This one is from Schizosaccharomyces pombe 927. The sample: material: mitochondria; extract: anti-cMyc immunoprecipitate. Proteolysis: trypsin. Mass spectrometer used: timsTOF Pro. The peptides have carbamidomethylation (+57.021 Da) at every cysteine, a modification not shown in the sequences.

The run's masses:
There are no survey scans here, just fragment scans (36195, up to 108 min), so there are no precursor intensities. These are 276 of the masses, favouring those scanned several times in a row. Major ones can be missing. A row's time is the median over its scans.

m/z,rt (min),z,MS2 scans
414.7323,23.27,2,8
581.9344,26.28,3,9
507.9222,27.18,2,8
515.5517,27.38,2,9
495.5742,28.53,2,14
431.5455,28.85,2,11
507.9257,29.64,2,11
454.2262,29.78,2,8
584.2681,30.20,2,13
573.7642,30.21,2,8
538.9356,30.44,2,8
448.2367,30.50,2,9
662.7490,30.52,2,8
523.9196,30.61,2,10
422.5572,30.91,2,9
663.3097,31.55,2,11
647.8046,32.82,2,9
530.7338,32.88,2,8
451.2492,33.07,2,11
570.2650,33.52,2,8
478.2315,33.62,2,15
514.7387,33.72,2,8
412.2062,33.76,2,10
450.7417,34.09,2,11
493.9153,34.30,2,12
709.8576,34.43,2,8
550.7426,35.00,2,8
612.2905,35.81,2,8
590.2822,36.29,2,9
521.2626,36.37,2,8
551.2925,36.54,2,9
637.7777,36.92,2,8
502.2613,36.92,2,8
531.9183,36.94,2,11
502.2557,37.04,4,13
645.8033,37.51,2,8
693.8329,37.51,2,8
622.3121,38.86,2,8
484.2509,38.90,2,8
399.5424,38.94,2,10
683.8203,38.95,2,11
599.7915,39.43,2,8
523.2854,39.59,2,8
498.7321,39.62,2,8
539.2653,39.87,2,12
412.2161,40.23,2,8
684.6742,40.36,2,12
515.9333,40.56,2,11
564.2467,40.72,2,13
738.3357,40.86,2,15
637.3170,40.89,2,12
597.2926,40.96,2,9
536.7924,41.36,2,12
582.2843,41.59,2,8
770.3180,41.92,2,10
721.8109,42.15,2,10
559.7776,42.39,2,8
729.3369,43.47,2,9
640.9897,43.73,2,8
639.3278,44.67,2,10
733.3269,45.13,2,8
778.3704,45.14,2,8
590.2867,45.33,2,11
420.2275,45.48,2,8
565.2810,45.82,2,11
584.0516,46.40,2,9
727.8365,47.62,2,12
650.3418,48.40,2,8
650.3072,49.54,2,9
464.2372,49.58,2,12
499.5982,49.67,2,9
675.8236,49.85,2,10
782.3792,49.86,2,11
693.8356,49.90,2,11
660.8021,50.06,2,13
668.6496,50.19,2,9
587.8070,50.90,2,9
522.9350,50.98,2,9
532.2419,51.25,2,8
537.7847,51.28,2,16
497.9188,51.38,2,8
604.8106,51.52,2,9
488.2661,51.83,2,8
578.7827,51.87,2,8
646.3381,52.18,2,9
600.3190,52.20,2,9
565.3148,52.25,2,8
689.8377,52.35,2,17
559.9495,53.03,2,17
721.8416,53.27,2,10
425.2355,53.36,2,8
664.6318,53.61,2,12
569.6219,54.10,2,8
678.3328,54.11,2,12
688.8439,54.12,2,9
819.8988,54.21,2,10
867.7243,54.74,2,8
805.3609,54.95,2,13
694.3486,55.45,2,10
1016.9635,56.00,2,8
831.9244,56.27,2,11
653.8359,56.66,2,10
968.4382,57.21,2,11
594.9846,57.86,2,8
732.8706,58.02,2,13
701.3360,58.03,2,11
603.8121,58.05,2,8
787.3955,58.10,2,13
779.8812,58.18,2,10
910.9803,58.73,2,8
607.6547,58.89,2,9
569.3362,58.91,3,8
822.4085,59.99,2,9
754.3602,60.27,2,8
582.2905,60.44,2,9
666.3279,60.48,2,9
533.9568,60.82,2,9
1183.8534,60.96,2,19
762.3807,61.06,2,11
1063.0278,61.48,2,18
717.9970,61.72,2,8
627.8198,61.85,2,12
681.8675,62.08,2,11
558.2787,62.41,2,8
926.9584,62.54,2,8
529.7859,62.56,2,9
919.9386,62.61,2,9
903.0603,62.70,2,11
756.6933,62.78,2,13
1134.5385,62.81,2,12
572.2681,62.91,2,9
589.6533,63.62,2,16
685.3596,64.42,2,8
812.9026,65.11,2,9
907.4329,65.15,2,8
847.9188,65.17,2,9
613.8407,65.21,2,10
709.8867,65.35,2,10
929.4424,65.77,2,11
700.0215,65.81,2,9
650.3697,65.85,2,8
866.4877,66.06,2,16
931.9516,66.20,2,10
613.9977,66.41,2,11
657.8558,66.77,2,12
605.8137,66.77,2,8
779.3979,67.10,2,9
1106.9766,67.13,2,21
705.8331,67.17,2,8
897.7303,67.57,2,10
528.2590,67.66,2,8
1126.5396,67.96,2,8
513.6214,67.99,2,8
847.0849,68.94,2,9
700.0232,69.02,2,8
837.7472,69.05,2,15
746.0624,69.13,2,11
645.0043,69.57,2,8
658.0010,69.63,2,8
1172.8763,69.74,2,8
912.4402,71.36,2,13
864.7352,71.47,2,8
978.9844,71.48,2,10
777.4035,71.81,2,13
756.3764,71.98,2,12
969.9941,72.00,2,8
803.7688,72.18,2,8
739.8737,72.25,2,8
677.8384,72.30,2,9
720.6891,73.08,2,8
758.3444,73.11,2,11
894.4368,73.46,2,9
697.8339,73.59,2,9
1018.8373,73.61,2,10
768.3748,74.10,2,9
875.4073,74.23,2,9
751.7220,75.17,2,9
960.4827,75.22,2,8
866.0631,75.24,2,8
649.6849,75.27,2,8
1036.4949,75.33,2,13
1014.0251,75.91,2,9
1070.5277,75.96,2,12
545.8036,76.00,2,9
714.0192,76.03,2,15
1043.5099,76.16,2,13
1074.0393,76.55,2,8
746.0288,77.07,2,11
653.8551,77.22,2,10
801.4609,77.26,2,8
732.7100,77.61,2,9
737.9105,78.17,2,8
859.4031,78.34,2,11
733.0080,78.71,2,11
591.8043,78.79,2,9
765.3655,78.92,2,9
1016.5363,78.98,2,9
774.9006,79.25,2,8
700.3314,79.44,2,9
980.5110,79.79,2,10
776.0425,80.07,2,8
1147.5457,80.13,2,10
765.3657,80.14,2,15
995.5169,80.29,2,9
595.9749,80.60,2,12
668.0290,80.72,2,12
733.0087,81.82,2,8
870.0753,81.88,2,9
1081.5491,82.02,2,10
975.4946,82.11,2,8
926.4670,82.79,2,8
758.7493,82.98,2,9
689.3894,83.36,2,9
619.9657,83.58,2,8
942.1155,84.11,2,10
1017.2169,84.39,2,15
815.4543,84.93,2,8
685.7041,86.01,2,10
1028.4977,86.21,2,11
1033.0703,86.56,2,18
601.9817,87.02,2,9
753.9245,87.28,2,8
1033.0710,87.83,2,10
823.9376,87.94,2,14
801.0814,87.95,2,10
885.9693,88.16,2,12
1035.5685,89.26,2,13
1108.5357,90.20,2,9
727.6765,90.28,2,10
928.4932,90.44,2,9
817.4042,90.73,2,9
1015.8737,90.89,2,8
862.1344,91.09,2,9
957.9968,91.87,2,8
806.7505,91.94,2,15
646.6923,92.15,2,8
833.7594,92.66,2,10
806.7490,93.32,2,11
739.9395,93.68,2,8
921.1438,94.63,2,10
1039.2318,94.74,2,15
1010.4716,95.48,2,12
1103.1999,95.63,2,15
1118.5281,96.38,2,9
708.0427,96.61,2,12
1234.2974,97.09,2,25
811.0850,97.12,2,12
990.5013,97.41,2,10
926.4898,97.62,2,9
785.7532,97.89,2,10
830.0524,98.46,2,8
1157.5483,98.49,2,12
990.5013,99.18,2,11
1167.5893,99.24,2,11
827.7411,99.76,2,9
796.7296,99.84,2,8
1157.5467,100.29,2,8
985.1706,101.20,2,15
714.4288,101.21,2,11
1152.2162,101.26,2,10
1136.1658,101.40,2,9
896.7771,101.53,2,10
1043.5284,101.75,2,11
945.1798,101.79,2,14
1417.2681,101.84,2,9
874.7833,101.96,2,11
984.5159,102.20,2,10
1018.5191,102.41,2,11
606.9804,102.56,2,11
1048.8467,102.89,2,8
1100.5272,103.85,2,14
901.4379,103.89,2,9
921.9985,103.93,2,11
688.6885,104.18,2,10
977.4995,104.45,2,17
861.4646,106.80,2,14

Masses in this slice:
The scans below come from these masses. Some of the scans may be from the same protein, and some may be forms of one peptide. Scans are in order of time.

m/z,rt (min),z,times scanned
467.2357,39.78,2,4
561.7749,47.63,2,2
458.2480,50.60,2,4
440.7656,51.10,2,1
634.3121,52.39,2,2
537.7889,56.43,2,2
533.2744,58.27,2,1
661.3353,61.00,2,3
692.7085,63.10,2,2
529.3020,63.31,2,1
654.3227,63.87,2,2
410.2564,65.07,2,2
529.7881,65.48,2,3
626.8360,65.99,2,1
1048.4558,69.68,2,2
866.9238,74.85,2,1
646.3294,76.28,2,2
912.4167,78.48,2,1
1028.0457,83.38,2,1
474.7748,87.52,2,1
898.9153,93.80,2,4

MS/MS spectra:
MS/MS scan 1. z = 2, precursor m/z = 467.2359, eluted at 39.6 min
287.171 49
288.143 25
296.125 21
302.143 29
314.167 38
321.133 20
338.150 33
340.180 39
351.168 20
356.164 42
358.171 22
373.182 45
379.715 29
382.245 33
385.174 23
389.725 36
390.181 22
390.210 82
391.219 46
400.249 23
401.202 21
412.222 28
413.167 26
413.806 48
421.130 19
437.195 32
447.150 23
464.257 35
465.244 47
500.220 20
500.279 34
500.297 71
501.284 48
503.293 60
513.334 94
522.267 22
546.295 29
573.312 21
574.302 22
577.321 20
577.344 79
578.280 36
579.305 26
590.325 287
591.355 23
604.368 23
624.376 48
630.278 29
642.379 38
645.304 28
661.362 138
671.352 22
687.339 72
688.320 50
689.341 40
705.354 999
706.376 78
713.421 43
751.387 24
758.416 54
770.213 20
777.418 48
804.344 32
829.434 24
Explained peaks:
373.182,y3-NH3
390.210,y3
401.202,y7-NH3++
413.167,b4-H2O
503.293,y4
590.325,y5
687.339,y6-H2O
688.320,y6-NH3
705.354,y6
Possible peptides:
* DIDSISQR (confident)
From: Translocation protein sec66 (sec66, Q9UUA4)

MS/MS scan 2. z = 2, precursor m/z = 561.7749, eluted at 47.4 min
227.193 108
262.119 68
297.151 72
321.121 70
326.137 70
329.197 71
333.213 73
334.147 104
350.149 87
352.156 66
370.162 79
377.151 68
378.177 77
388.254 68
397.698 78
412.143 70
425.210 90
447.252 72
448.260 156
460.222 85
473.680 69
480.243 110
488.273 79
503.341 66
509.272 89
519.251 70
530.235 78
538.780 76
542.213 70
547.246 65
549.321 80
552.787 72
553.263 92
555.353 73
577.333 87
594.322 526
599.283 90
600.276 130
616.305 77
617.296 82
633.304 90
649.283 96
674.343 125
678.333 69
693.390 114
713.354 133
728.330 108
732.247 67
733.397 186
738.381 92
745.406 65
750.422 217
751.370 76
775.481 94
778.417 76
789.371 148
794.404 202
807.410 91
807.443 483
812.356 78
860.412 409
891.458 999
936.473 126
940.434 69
Explained peaks:
333.213,y3
412.143,b5-H2O
447.252,y4
460.222,y9-NH3++
553.263,p-NH3++
594.322,y5
693.390,y6
733.397,y7-NH3
750.422,y7
807.443,y8
936.473,y9
Possible peptides:
* EGEGGVFNSVK (confident)
From: Probable coatomer subunit zeta (ret3, O74891)

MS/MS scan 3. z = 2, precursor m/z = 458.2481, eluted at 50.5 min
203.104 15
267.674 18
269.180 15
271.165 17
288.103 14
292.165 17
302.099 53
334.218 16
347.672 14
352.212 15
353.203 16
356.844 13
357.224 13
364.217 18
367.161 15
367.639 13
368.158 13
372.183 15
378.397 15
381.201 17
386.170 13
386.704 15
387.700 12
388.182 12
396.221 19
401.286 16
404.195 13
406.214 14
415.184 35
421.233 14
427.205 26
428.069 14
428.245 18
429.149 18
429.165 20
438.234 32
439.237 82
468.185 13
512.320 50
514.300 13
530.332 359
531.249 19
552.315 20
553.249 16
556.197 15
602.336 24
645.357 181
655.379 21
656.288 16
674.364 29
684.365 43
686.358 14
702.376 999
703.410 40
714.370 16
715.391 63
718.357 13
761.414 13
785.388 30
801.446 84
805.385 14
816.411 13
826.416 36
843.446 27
Explained peaks:
302.099,internal GDE
368.158,b5-H2O
386.170,b5
401.286,y3
415.184,internal GDEL
512.320,y4-H2O
530.332,y4
645.357,y5
684.365,y6-H2O
702.376,y6
801.446,y7
Possible peptides:
* GGVGDELIR (confident)
From: Translocation protein sec66 (sec66, Q9UUA4)

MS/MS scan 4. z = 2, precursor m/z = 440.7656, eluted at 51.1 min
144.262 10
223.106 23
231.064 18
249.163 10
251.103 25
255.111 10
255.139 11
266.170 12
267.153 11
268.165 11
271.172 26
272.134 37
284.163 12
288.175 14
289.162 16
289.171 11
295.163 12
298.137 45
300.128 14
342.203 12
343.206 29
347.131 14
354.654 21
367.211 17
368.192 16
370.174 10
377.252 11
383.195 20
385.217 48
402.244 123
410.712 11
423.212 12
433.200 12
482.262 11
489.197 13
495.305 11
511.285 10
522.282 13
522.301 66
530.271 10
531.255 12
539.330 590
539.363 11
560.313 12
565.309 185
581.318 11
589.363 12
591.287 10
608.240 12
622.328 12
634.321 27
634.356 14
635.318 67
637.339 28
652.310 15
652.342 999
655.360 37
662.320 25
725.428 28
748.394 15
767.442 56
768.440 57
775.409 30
Explained peaks:
268.165,internal PVA
342.203,b3
343.206,y3
383.195,internal DPVA
522.301,y5-NH3
539.330,y5
637.339,y6-NH3
767.442,y7
Possible peptides:
* IIDPVAPR (likely)
From: Probable glutamate--tRNA ligase, cytoplasmic (gus1, O13775), if the peptide is right

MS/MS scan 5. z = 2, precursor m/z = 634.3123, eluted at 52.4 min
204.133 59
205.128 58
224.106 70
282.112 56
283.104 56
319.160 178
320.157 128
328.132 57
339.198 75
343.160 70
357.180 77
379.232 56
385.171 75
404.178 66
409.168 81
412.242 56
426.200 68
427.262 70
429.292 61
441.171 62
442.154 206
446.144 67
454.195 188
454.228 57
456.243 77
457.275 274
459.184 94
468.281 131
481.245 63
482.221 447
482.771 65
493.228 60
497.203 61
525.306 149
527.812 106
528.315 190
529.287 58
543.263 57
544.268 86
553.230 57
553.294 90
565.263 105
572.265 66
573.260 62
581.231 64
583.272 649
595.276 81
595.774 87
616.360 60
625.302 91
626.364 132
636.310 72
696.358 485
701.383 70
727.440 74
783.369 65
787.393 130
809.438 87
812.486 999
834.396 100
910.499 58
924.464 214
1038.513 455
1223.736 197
Explained peaks:
204.133,y2
319.160,y3
343.160,internal NDI
441.171,b4-H2O
442.154,b4-NH3
454.228,y8-NH3++
456.243,internal NDIL
459.184,b4
482.221,y4
493.228,internal LTYD
544.268,a5
565.263,y5-H2O
572.265,b5
583.272,y5
625.302,p-H2O++
696.358,y6
809.438,y7
924.464,y8
1038.513,y9
Possible peptides:
* TQNDILTYDGK (confident)
From: Probable coatomer subunit zeta (ret3, O74891)

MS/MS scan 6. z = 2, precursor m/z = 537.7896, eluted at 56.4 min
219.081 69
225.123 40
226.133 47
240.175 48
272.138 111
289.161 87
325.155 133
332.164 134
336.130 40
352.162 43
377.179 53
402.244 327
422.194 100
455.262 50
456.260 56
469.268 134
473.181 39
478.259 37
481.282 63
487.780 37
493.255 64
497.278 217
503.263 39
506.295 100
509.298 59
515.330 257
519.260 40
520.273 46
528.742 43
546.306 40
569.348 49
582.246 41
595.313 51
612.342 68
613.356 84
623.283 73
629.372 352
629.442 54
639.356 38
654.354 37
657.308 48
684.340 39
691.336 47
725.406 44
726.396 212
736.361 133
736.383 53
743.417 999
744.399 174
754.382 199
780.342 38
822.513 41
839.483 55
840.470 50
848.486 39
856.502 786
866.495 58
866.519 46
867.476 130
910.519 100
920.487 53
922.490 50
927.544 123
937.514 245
Explained peaks:
219.081,b2
272.138,y2-NH3
289.161,y2
332.164,b3
402.244,y3
455.262,internal LNNL
515.330,y4
612.342,y5-NH3
629.372,y5
726.396,y6-NH3
743.417,y6
839.483,y7-NH3
856.502,y7
910.519,y8-NH3
927.544,y8
Possible peptides:
* M(+15.99)ALNNLLNR (confident)
From: Translocation protein sec66 (sec66, Q9UUA4)

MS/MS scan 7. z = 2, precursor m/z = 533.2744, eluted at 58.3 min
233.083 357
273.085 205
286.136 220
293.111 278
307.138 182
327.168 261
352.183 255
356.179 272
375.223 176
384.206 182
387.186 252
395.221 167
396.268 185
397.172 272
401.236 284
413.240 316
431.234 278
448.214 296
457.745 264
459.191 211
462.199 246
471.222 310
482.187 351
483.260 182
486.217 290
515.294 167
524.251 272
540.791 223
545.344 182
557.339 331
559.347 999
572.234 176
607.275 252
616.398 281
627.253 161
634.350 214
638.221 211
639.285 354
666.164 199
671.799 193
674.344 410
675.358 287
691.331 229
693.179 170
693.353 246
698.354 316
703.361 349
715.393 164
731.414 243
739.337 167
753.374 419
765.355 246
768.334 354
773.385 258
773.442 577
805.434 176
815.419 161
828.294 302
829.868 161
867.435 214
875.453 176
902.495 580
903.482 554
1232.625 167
Explained peaks:
293.111,b2
375.223,y3
559.347,y5
691.331,b6
773.442,y7
902.495,y8
Possible peptides:
* YEDVALLDK (confident)
From: Probable glutamate--tRNA ligase, cytoplasmic (gus1, O13775)

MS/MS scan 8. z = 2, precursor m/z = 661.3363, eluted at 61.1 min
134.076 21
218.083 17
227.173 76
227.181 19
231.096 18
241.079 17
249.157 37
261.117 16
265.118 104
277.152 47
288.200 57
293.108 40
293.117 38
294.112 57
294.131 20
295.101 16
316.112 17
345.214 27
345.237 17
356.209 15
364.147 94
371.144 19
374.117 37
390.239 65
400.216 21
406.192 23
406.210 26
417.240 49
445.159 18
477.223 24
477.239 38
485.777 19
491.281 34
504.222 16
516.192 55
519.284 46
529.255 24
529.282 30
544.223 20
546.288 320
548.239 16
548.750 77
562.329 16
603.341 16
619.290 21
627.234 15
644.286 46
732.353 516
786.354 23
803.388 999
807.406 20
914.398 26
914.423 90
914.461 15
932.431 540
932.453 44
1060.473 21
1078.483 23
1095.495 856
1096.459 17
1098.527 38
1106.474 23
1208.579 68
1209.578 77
Explained peaks:
227.173,b2
249.157,internal LY-CO
277.152,internal LY
288.200,y2
316.112,internal ADE
364.147,internal YEA
374.117,internal DEE
390.239,b3
400.216,y3-NH3
445.159,internal ADEE
519.284,b4
546.288,y4
644.286,y5-NH3
732.353,y6
803.388,y7
914.423,y8-H2O
932.431,y8
1095.495,y9
1208.579,y10
1209.578,y10 isotope
Possible peptides:
* ILYEAADEELR (confident)
From: Translocation protein sec66 (sec66, Q9UUA4)

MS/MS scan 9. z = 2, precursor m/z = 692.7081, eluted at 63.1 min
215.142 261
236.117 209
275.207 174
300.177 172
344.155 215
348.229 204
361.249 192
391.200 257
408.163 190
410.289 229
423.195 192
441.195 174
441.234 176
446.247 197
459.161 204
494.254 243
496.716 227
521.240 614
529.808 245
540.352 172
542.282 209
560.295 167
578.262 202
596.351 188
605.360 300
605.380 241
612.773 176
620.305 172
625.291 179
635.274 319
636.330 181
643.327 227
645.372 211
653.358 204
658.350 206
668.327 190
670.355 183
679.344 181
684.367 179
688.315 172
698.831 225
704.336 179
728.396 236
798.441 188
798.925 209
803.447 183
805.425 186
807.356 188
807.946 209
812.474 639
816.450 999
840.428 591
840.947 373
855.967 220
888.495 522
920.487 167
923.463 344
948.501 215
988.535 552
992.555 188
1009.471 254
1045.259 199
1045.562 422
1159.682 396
Explained peaks: none made
Possible peptides: none found

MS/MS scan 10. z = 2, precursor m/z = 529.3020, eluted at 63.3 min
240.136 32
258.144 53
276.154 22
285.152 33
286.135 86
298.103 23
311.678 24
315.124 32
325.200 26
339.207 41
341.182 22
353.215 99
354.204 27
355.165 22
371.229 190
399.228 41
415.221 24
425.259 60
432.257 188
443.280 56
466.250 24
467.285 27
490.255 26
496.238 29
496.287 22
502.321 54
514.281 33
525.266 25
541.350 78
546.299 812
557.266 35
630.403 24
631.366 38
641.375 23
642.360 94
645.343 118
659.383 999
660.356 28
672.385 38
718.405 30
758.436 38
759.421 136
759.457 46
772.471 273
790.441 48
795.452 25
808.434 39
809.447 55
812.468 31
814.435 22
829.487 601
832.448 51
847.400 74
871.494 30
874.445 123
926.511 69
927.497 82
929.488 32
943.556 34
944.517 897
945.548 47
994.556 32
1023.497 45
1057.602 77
Explained peaks:
258.144,a3
286.135,b3
371.229,a4
399.228,b4
432.257,y3
443.280,y7++
641.375,y5-H2O
642.360,y5-NH3
659.383,y5
772.471,y6
1057.602,p
Possible peptides:
* GDIIQVERK (possible)
From: Probable glutamate--tRNA ligase, cytoplasmic (gus1, O13775), if the peptide is right
Apparently also in the isolation window: AIDSMVPIGR, charge 2, m/z 529.78; its peaks: y5 541.350, y6 672.385, y7 759.421, y8 874.445

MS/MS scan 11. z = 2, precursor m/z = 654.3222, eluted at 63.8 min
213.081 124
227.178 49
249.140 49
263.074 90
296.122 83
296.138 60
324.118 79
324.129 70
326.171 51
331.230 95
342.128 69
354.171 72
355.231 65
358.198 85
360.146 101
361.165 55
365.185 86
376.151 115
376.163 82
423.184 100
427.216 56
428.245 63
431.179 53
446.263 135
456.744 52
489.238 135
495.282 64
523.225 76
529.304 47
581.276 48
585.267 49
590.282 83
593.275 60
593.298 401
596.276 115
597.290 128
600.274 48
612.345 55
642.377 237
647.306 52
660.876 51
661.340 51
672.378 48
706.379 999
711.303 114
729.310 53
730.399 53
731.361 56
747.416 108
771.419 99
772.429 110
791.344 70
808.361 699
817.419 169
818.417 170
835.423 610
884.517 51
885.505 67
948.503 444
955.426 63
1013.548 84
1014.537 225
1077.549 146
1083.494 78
Explained peaks:
331.230,y3
342.128,b3-H2O
360.146,b3
376.151,internal LM(+15.99)D
428.245,y4-H2O
446.263,y4
489.238,internal LM(+15.99)DI
593.298,y5
642.377,y6-CH4SO
706.379,y6
771.419,y7-CH4SO
817.419,y7-H2O
818.417,y7-H2O isotope
835.423,y7
948.503,y8
1013.548,y9-CH4SO
1077.549,y9
Possible peptides:
* ETELELM(+15.99)DIAK (confident)
From: Translocation protein sec66 (sec66, Q9UUA4)

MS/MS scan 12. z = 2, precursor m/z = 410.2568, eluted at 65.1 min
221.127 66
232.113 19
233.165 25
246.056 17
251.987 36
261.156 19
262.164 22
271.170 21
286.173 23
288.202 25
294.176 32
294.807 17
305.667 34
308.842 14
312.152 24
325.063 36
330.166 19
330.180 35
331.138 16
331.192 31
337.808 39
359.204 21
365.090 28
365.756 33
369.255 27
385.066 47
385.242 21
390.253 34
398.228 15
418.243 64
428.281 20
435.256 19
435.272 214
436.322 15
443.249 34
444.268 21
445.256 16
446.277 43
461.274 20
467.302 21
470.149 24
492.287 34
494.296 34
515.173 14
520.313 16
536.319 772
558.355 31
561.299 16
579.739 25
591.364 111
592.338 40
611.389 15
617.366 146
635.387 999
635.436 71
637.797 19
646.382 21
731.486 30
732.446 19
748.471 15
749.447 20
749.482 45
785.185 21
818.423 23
Explained peaks:
288.202,y2
385.242,b4
418.243,y3-NH3
435.272,y3
461.274,internal IVTF
536.319,y4
635.387,y5
748.471,y6
Possible peptides:
* AIVTFLR (confident)
From: Carbamoyl phosphate synthase arginine-specific small chain (arg5, O60060)

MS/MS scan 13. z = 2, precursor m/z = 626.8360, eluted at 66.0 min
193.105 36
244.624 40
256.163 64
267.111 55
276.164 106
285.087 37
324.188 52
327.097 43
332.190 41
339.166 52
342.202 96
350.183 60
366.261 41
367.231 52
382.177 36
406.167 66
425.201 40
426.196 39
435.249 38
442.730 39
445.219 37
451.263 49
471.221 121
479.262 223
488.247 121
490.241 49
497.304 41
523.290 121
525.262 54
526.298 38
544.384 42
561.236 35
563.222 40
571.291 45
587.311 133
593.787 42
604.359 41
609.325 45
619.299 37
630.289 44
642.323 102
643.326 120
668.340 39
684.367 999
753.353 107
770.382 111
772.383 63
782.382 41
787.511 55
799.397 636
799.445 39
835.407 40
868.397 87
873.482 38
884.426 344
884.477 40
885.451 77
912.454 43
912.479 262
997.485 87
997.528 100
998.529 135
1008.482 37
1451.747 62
Explained peaks:
256.163,b3
332.190,y3
479.262,y4
642.323,y5
753.353,y6-NH3
770.382,y6
884.426,y7
997.528,y8
Possible peptides:
* AALLNQYFANK (confident)
From: Probable glutamate--tRNA ligase, cytoplasmic (gus1, O13775)
Apparently also in the isolation window: EVLIDPVPDTR, charge 2, m/z 627.34; its peaks: y2 276.164, b3 342.202, y4 488.247, y5 587.311, y6 684.367, y7 799.397, y8 912.479

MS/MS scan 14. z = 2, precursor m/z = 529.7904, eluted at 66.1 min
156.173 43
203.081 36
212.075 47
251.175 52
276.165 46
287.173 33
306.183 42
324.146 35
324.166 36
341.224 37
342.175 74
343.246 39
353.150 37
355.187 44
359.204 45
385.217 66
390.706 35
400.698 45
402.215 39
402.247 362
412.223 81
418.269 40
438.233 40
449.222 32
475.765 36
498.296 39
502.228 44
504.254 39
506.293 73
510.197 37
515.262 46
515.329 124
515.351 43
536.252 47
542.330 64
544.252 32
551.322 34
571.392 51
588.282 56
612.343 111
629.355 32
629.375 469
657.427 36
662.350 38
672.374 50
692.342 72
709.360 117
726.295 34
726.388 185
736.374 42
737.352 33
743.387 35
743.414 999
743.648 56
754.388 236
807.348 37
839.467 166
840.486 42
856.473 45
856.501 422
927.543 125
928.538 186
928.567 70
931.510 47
Relative to scan 6, this peptide measures about 16.00 Da lighter. The peaks in common include scan 6's y3, y4, y5, y6, y7 and y8. Shifted by that mass: scan 6's b2 to 203.081.
Explained peaks:
203.081,b2
342.175,internal LNN
385.217,y3-NH3
402.247,y3
498.296,y4-NH3
515.329,y4
544.252,b5
612.343,y5-NH3
629.375,y5
726.388,y6-NH3
743.414,y6
839.467,y7-NH3
856.501,y7
927.543,y8
Possible peptides:
* MALNNLLNR (confident)
From: Translocation protein sec66 (sec66, Q9UUA4)

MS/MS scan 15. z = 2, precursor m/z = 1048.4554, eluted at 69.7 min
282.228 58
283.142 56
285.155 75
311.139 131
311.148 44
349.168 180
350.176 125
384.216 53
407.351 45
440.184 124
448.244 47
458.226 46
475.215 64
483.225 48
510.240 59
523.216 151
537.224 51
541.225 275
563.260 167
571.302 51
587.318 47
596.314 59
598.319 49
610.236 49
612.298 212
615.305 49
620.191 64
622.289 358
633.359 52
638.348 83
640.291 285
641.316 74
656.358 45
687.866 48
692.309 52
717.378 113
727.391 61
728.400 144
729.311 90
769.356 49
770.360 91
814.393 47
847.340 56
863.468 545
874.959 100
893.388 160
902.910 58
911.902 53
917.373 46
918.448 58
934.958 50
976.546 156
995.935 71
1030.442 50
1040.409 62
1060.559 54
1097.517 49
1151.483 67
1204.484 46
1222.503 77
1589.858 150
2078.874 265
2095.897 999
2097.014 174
Explained peaks:
283.142,a2
311.139,b2
349.168,y3
440.184,b3
448.244,y4
458.226,internal DVKD
523.216,b4-H2O
541.225,b4
563.260,y5
622.289,b5-H2O
640.291,b5
692.309,y6
769.356,b6-H2O
893.388,y16++
995.935,b17++
1151.483,y10
1204.484,y11-H2O
1222.503,y11
2095.897,p
Possible peptides:
* FYETVFSASNEEEDVKDS (confident)
From: Transcription initiation factor TFIID subunit 3 (taf3, Q9P6P0)

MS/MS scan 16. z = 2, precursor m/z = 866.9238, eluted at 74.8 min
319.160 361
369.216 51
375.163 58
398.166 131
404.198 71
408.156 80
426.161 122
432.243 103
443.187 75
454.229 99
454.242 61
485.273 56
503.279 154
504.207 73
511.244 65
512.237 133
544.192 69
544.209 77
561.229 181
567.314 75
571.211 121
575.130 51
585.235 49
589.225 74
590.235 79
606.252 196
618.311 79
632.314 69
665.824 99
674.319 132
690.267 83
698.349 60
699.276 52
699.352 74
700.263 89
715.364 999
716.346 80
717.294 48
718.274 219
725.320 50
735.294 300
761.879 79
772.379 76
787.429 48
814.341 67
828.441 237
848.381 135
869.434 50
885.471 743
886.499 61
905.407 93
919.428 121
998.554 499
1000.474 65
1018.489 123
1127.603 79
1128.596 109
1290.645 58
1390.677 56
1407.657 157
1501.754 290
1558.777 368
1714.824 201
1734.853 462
Explained peaks:
319.160,y3
426.161,b5-NH3
432.243,y4
443.187,b5
485.273,y5-H2O
503.279,y5
504.207,internal PNYE
512.237,internal PDAID
589.225,b6-NH3
606.252,b6
618.311,y6
674.319,internal PNYEIG
698.349,y7-NH3
715.364,y7
717.294,b7-H2O
718.274,b7-NH3
735.294,b7
828.441,y8
848.381,b8
885.471,y9
905.407,b9
998.554,y10
1000.474,b10-H2O
1018.489,b10
1127.603,y11
1290.645,y12
1501.754,y14
1558.777,y15
Possible peptides:
* SSGPNYEIGLPDAIDGK (confident)
From: Probable glutamate--tRNA ligase, cytoplasmic (gus1, O13775)

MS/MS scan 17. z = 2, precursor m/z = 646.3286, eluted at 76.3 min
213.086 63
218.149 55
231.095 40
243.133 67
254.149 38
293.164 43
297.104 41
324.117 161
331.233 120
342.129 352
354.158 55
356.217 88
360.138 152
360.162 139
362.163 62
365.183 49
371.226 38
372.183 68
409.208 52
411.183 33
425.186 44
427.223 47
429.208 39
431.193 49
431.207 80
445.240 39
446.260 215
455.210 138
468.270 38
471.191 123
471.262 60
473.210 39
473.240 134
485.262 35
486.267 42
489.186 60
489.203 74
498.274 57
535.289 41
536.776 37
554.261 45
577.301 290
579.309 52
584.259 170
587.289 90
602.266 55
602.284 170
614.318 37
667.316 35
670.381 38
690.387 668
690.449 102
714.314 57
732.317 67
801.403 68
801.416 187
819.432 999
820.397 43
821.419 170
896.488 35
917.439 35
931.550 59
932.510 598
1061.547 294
Compared with scan 11, this peptide measures about 15.99 Da lighter. Recurring here: that scan's b3, y3 and y4. Moved by the same mass: that scan's y5 to 577.301, y6 to 690.387, y7 to 819.432, y8 to 932.510, y9 to 1061.547.
Explained peaks:
213.086,b2-H2O
218.149,y2
231.095,b2
243.133,internal EL
331.233,y3
342.129,b3-H2O
356.217,internal LEL
360.138,b3
431.193,internal MDIA
446.260,y4
455.210,b4-H2O
473.240,internal LMDI
485.262,internal ELEL
489.203,internal ELMD
577.301,y5
584.259,b5-H2O
602.266,b5
690.387,y6
801.416,y7-H2O
819.432,y7
932.510,y8
1061.547,y9
Possible peptides:
* ETELELMDIAK (confident)
From: Translocation protein sec66 (sec66, Q9UUA4)

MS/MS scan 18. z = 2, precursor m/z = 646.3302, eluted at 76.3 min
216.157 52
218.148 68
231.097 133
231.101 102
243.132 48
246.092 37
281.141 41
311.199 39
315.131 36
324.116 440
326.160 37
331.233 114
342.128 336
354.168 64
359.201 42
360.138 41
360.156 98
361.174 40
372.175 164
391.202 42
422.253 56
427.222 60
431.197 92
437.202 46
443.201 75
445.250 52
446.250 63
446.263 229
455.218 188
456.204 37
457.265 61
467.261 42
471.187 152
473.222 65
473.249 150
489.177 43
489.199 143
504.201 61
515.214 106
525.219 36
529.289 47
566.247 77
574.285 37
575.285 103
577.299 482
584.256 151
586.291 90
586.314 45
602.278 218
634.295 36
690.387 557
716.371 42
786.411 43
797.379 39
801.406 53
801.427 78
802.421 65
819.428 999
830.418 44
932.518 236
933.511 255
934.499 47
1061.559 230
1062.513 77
The same precursor as scan 17 and at about the same time. The peaks in common include scan 17's y2, y3, y4, y5, y6, y7, y8 and y9.
Explained peaks:
218.148,y2
231.097,b2
243.132,internal EL
331.233,y3
342.128,b3-H2O
354.168,internal ELE-H2O
360.138,b3
360.156,internal LMD
372.175,internal ELE
431.197,internal MDIA
446.263,y4
455.218,b4-H2O
473.222,b4
489.199,internal ELMD
577.299,y5
584.256,b5-H2O
602.278,b5
690.387,y6
801.427,y7-H2O
819.428,y7
932.518,y8
1061.559,y9
Possible peptides:
* ETELELMDIAK (confident)
From: Translocation protein sec66 (sec66, Q9UUA4)

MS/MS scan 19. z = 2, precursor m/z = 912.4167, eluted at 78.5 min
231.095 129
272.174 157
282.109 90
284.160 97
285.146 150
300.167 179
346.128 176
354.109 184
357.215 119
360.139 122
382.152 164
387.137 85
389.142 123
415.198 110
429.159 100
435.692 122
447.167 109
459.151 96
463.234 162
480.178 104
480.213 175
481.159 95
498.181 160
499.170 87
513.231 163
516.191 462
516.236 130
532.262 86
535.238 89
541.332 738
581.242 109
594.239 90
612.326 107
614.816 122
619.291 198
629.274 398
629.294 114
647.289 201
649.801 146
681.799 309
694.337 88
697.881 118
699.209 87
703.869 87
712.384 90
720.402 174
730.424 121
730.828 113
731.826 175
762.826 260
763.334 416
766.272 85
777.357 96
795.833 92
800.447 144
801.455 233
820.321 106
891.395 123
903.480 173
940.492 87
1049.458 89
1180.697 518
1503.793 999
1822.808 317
Explained peaks: none made
Possible peptides: unknown

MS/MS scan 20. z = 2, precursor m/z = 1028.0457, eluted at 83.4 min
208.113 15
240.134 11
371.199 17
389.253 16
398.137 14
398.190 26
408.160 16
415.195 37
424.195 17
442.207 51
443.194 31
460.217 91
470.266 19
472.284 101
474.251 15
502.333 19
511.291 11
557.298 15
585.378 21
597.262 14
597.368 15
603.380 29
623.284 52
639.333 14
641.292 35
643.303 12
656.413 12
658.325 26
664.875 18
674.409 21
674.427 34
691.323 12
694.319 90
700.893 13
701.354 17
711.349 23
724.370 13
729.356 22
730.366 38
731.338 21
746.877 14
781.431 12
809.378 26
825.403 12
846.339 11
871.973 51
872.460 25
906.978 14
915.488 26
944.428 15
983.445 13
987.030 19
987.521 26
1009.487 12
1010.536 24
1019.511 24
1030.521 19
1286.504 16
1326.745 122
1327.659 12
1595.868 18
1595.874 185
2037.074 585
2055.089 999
Explained peaks:
240.134,internal APA
389.253,y3
442.207,b4-H2O
443.194,b4-NH3
460.217,b4
502.333,y4
585.378,y5-H2O
603.380,y5
641.292,b6-NH3
656.413,y6-H2O
658.325,b6
674.427,y6
711.349,b7-H2O
729.356,b7
809.378,b8-NH3
871.973,y16++
906.978,y17-NH3++
915.488,y17++
1326.745,y12
1595.874,y15
2055.089,p
Possible peptides:
* QPSFPTAPAQNEIATLTIR (confident)
From: Carbamoyl phosphate synthase arginine-specific small chain (arg5, O60060)

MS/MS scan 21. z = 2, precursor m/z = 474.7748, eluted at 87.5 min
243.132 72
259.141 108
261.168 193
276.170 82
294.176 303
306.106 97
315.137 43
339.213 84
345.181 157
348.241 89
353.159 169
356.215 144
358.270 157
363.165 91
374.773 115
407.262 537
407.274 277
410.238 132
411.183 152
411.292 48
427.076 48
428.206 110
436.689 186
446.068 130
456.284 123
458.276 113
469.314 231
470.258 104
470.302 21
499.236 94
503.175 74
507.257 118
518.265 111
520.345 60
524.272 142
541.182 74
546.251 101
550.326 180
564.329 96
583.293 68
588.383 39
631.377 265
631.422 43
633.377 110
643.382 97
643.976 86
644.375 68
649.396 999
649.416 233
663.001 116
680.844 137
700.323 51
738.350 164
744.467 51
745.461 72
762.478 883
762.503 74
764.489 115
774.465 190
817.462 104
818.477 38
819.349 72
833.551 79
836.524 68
Explained peaks:
276.170,y2-H2O
294.176,y2
356.215,internal LEL
407.262,y3
411.183,b4-H2O
520.345,y4
524.272,b5-H2O
631.377,y5-H2O
649.396,y5
744.467,y6-H2O
745.461,y6-NH3
762.478,y6
Possible peptides:
* DALELLFK (confident)
From: Probable coatomer subunit zeta (ret3, O74891)

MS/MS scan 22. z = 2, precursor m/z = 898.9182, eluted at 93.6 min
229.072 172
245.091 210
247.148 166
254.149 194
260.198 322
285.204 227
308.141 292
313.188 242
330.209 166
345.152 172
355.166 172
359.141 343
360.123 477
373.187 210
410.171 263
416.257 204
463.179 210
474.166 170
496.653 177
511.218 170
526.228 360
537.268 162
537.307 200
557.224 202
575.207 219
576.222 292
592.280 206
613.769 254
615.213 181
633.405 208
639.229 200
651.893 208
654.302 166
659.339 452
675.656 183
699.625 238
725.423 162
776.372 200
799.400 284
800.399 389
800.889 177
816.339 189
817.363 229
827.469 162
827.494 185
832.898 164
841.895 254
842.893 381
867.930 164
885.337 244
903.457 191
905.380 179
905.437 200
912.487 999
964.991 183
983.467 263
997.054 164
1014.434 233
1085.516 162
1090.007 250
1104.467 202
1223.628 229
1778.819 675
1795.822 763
Explained peaks:
260.198,y2
359.141,b4
410.171,b5-CH4SO
474.166,b5
511.218,b6-CH4SO
537.307,y4
575.207,b6
799.400,y6
832.898,y13-H2O++
841.895,y13++
885.337,b8
912.487,y7
Possible peptides:
* GGPM(+15.99)DTFYLFDNYIK (confident)
From: Carbamoyl phosphate synthase arginine-specific small chain (arg5, O60060)

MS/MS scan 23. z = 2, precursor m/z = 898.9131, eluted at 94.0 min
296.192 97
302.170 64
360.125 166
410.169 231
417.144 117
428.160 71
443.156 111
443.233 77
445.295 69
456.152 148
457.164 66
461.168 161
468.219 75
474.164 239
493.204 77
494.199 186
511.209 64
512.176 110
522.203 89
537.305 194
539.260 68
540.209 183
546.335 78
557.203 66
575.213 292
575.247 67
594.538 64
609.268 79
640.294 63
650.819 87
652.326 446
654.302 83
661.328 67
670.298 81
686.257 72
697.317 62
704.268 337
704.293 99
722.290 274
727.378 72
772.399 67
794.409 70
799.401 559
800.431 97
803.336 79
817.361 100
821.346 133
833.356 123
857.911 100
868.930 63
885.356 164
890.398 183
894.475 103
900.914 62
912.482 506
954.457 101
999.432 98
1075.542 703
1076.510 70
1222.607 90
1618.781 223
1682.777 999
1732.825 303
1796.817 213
Same precursor as scan 22 and at about the same time. Recurring here: scan 22's b5, b6, b8, y4, y6 and y7.
Explained peaks:
360.125,internal PM(+15.99)D
410.169,b5-CH4SO
417.144,internal GPM(+15.99)D
456.152,b5-H2O
461.168,internal PM(+15.99)DT
474.164,b5
537.305,y4
540.209,internal FDNY
557.203,b6-H2O
575.213,b6
652.326,y5
704.268,b7-H2O
722.290,b7
799.401,y6
821.346,b8-CH4SO
885.356,b8
890.398,p-NH3++
894.475,y7-H2O
912.482,y7
1075.542,y8
1222.607,y9
1618.781,y13-CH4SO
1682.777,y13
1796.817,p
Possible peptides:
* GGPM(+15.99)DTFYLFDNYIK (confident)
From: Carbamoyl phosphate synthase arginine-specific small chain (arg5, O60060)

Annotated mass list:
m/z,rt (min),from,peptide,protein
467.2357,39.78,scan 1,DIDSISQR,sec66
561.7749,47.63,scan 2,EGEGGVFNSVK,ret3
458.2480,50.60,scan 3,GGVGDELIR,sec66
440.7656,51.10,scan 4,IIDPVAPR (uncertain),"gus1, if the peptide is right"
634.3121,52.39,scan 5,TQNDILTYDGK,ret3
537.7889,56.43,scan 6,M(+15.99)ALNNLLNR,sec66
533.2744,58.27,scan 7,YEDVALLDK,gus1
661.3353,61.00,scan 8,ILYEAADEELR,sec66
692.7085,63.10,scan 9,unassigned,-
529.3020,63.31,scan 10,GDIIQVERK (uncertain),"gus1, if the peptide is right"
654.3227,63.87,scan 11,ETELELM(+15.99)DIAK,sec66
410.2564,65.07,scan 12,AIVTFLR,arg5
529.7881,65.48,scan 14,MALNNLLNR,sec66
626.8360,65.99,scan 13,AALLNQYFANK,gus1
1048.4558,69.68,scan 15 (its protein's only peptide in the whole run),FYETVFSASNEEEDVKDS,taf3 (rests on one peptide)
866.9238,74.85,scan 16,SSGPNYEIGLPDAIDGK,gus1
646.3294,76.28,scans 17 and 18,ETELELMDIAK,sec66
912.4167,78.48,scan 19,unassigned,-
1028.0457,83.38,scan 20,QPSFPTAPAQNEIATLTIR,arg5
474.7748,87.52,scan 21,DALELLFK,ret3
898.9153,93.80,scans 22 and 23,GGPM(+15.99)DTFYLFDNYIK,arg5

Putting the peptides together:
- Scans 1, 3, 6, 8, 11, 14, 17 and 18: 5 peptides of Translocation protein sec66 (sec66, Q9UUA4). These scans cover residues 88-105, 113-123, 159-166 and 172-182 of its 192 residues.
- Scans 2, 5 and 21: 3 peptides of Probable coatomer subunit zeta (ret3, O74891). These scans cover residues 33-43, 59-69 and 103-110 of its 190 residues.
- Scans 7, 13 and 16: 3 peptides of Probable glutamate--tRNA ligase, cytoplasmic (gus1, O13775). These scans cover residues 35-43, 190-206 and 226-236 of its 716 residues. Scans 4 and 10 may belong here too.
- Scans 12, 20, 22 and 23: 3 peptides of Carbamoyl phosphate synthase arginine-specific small chain (arg5, O60060). These scans cover residues 33-51, 168-174 and 390-404 of its 415 residues.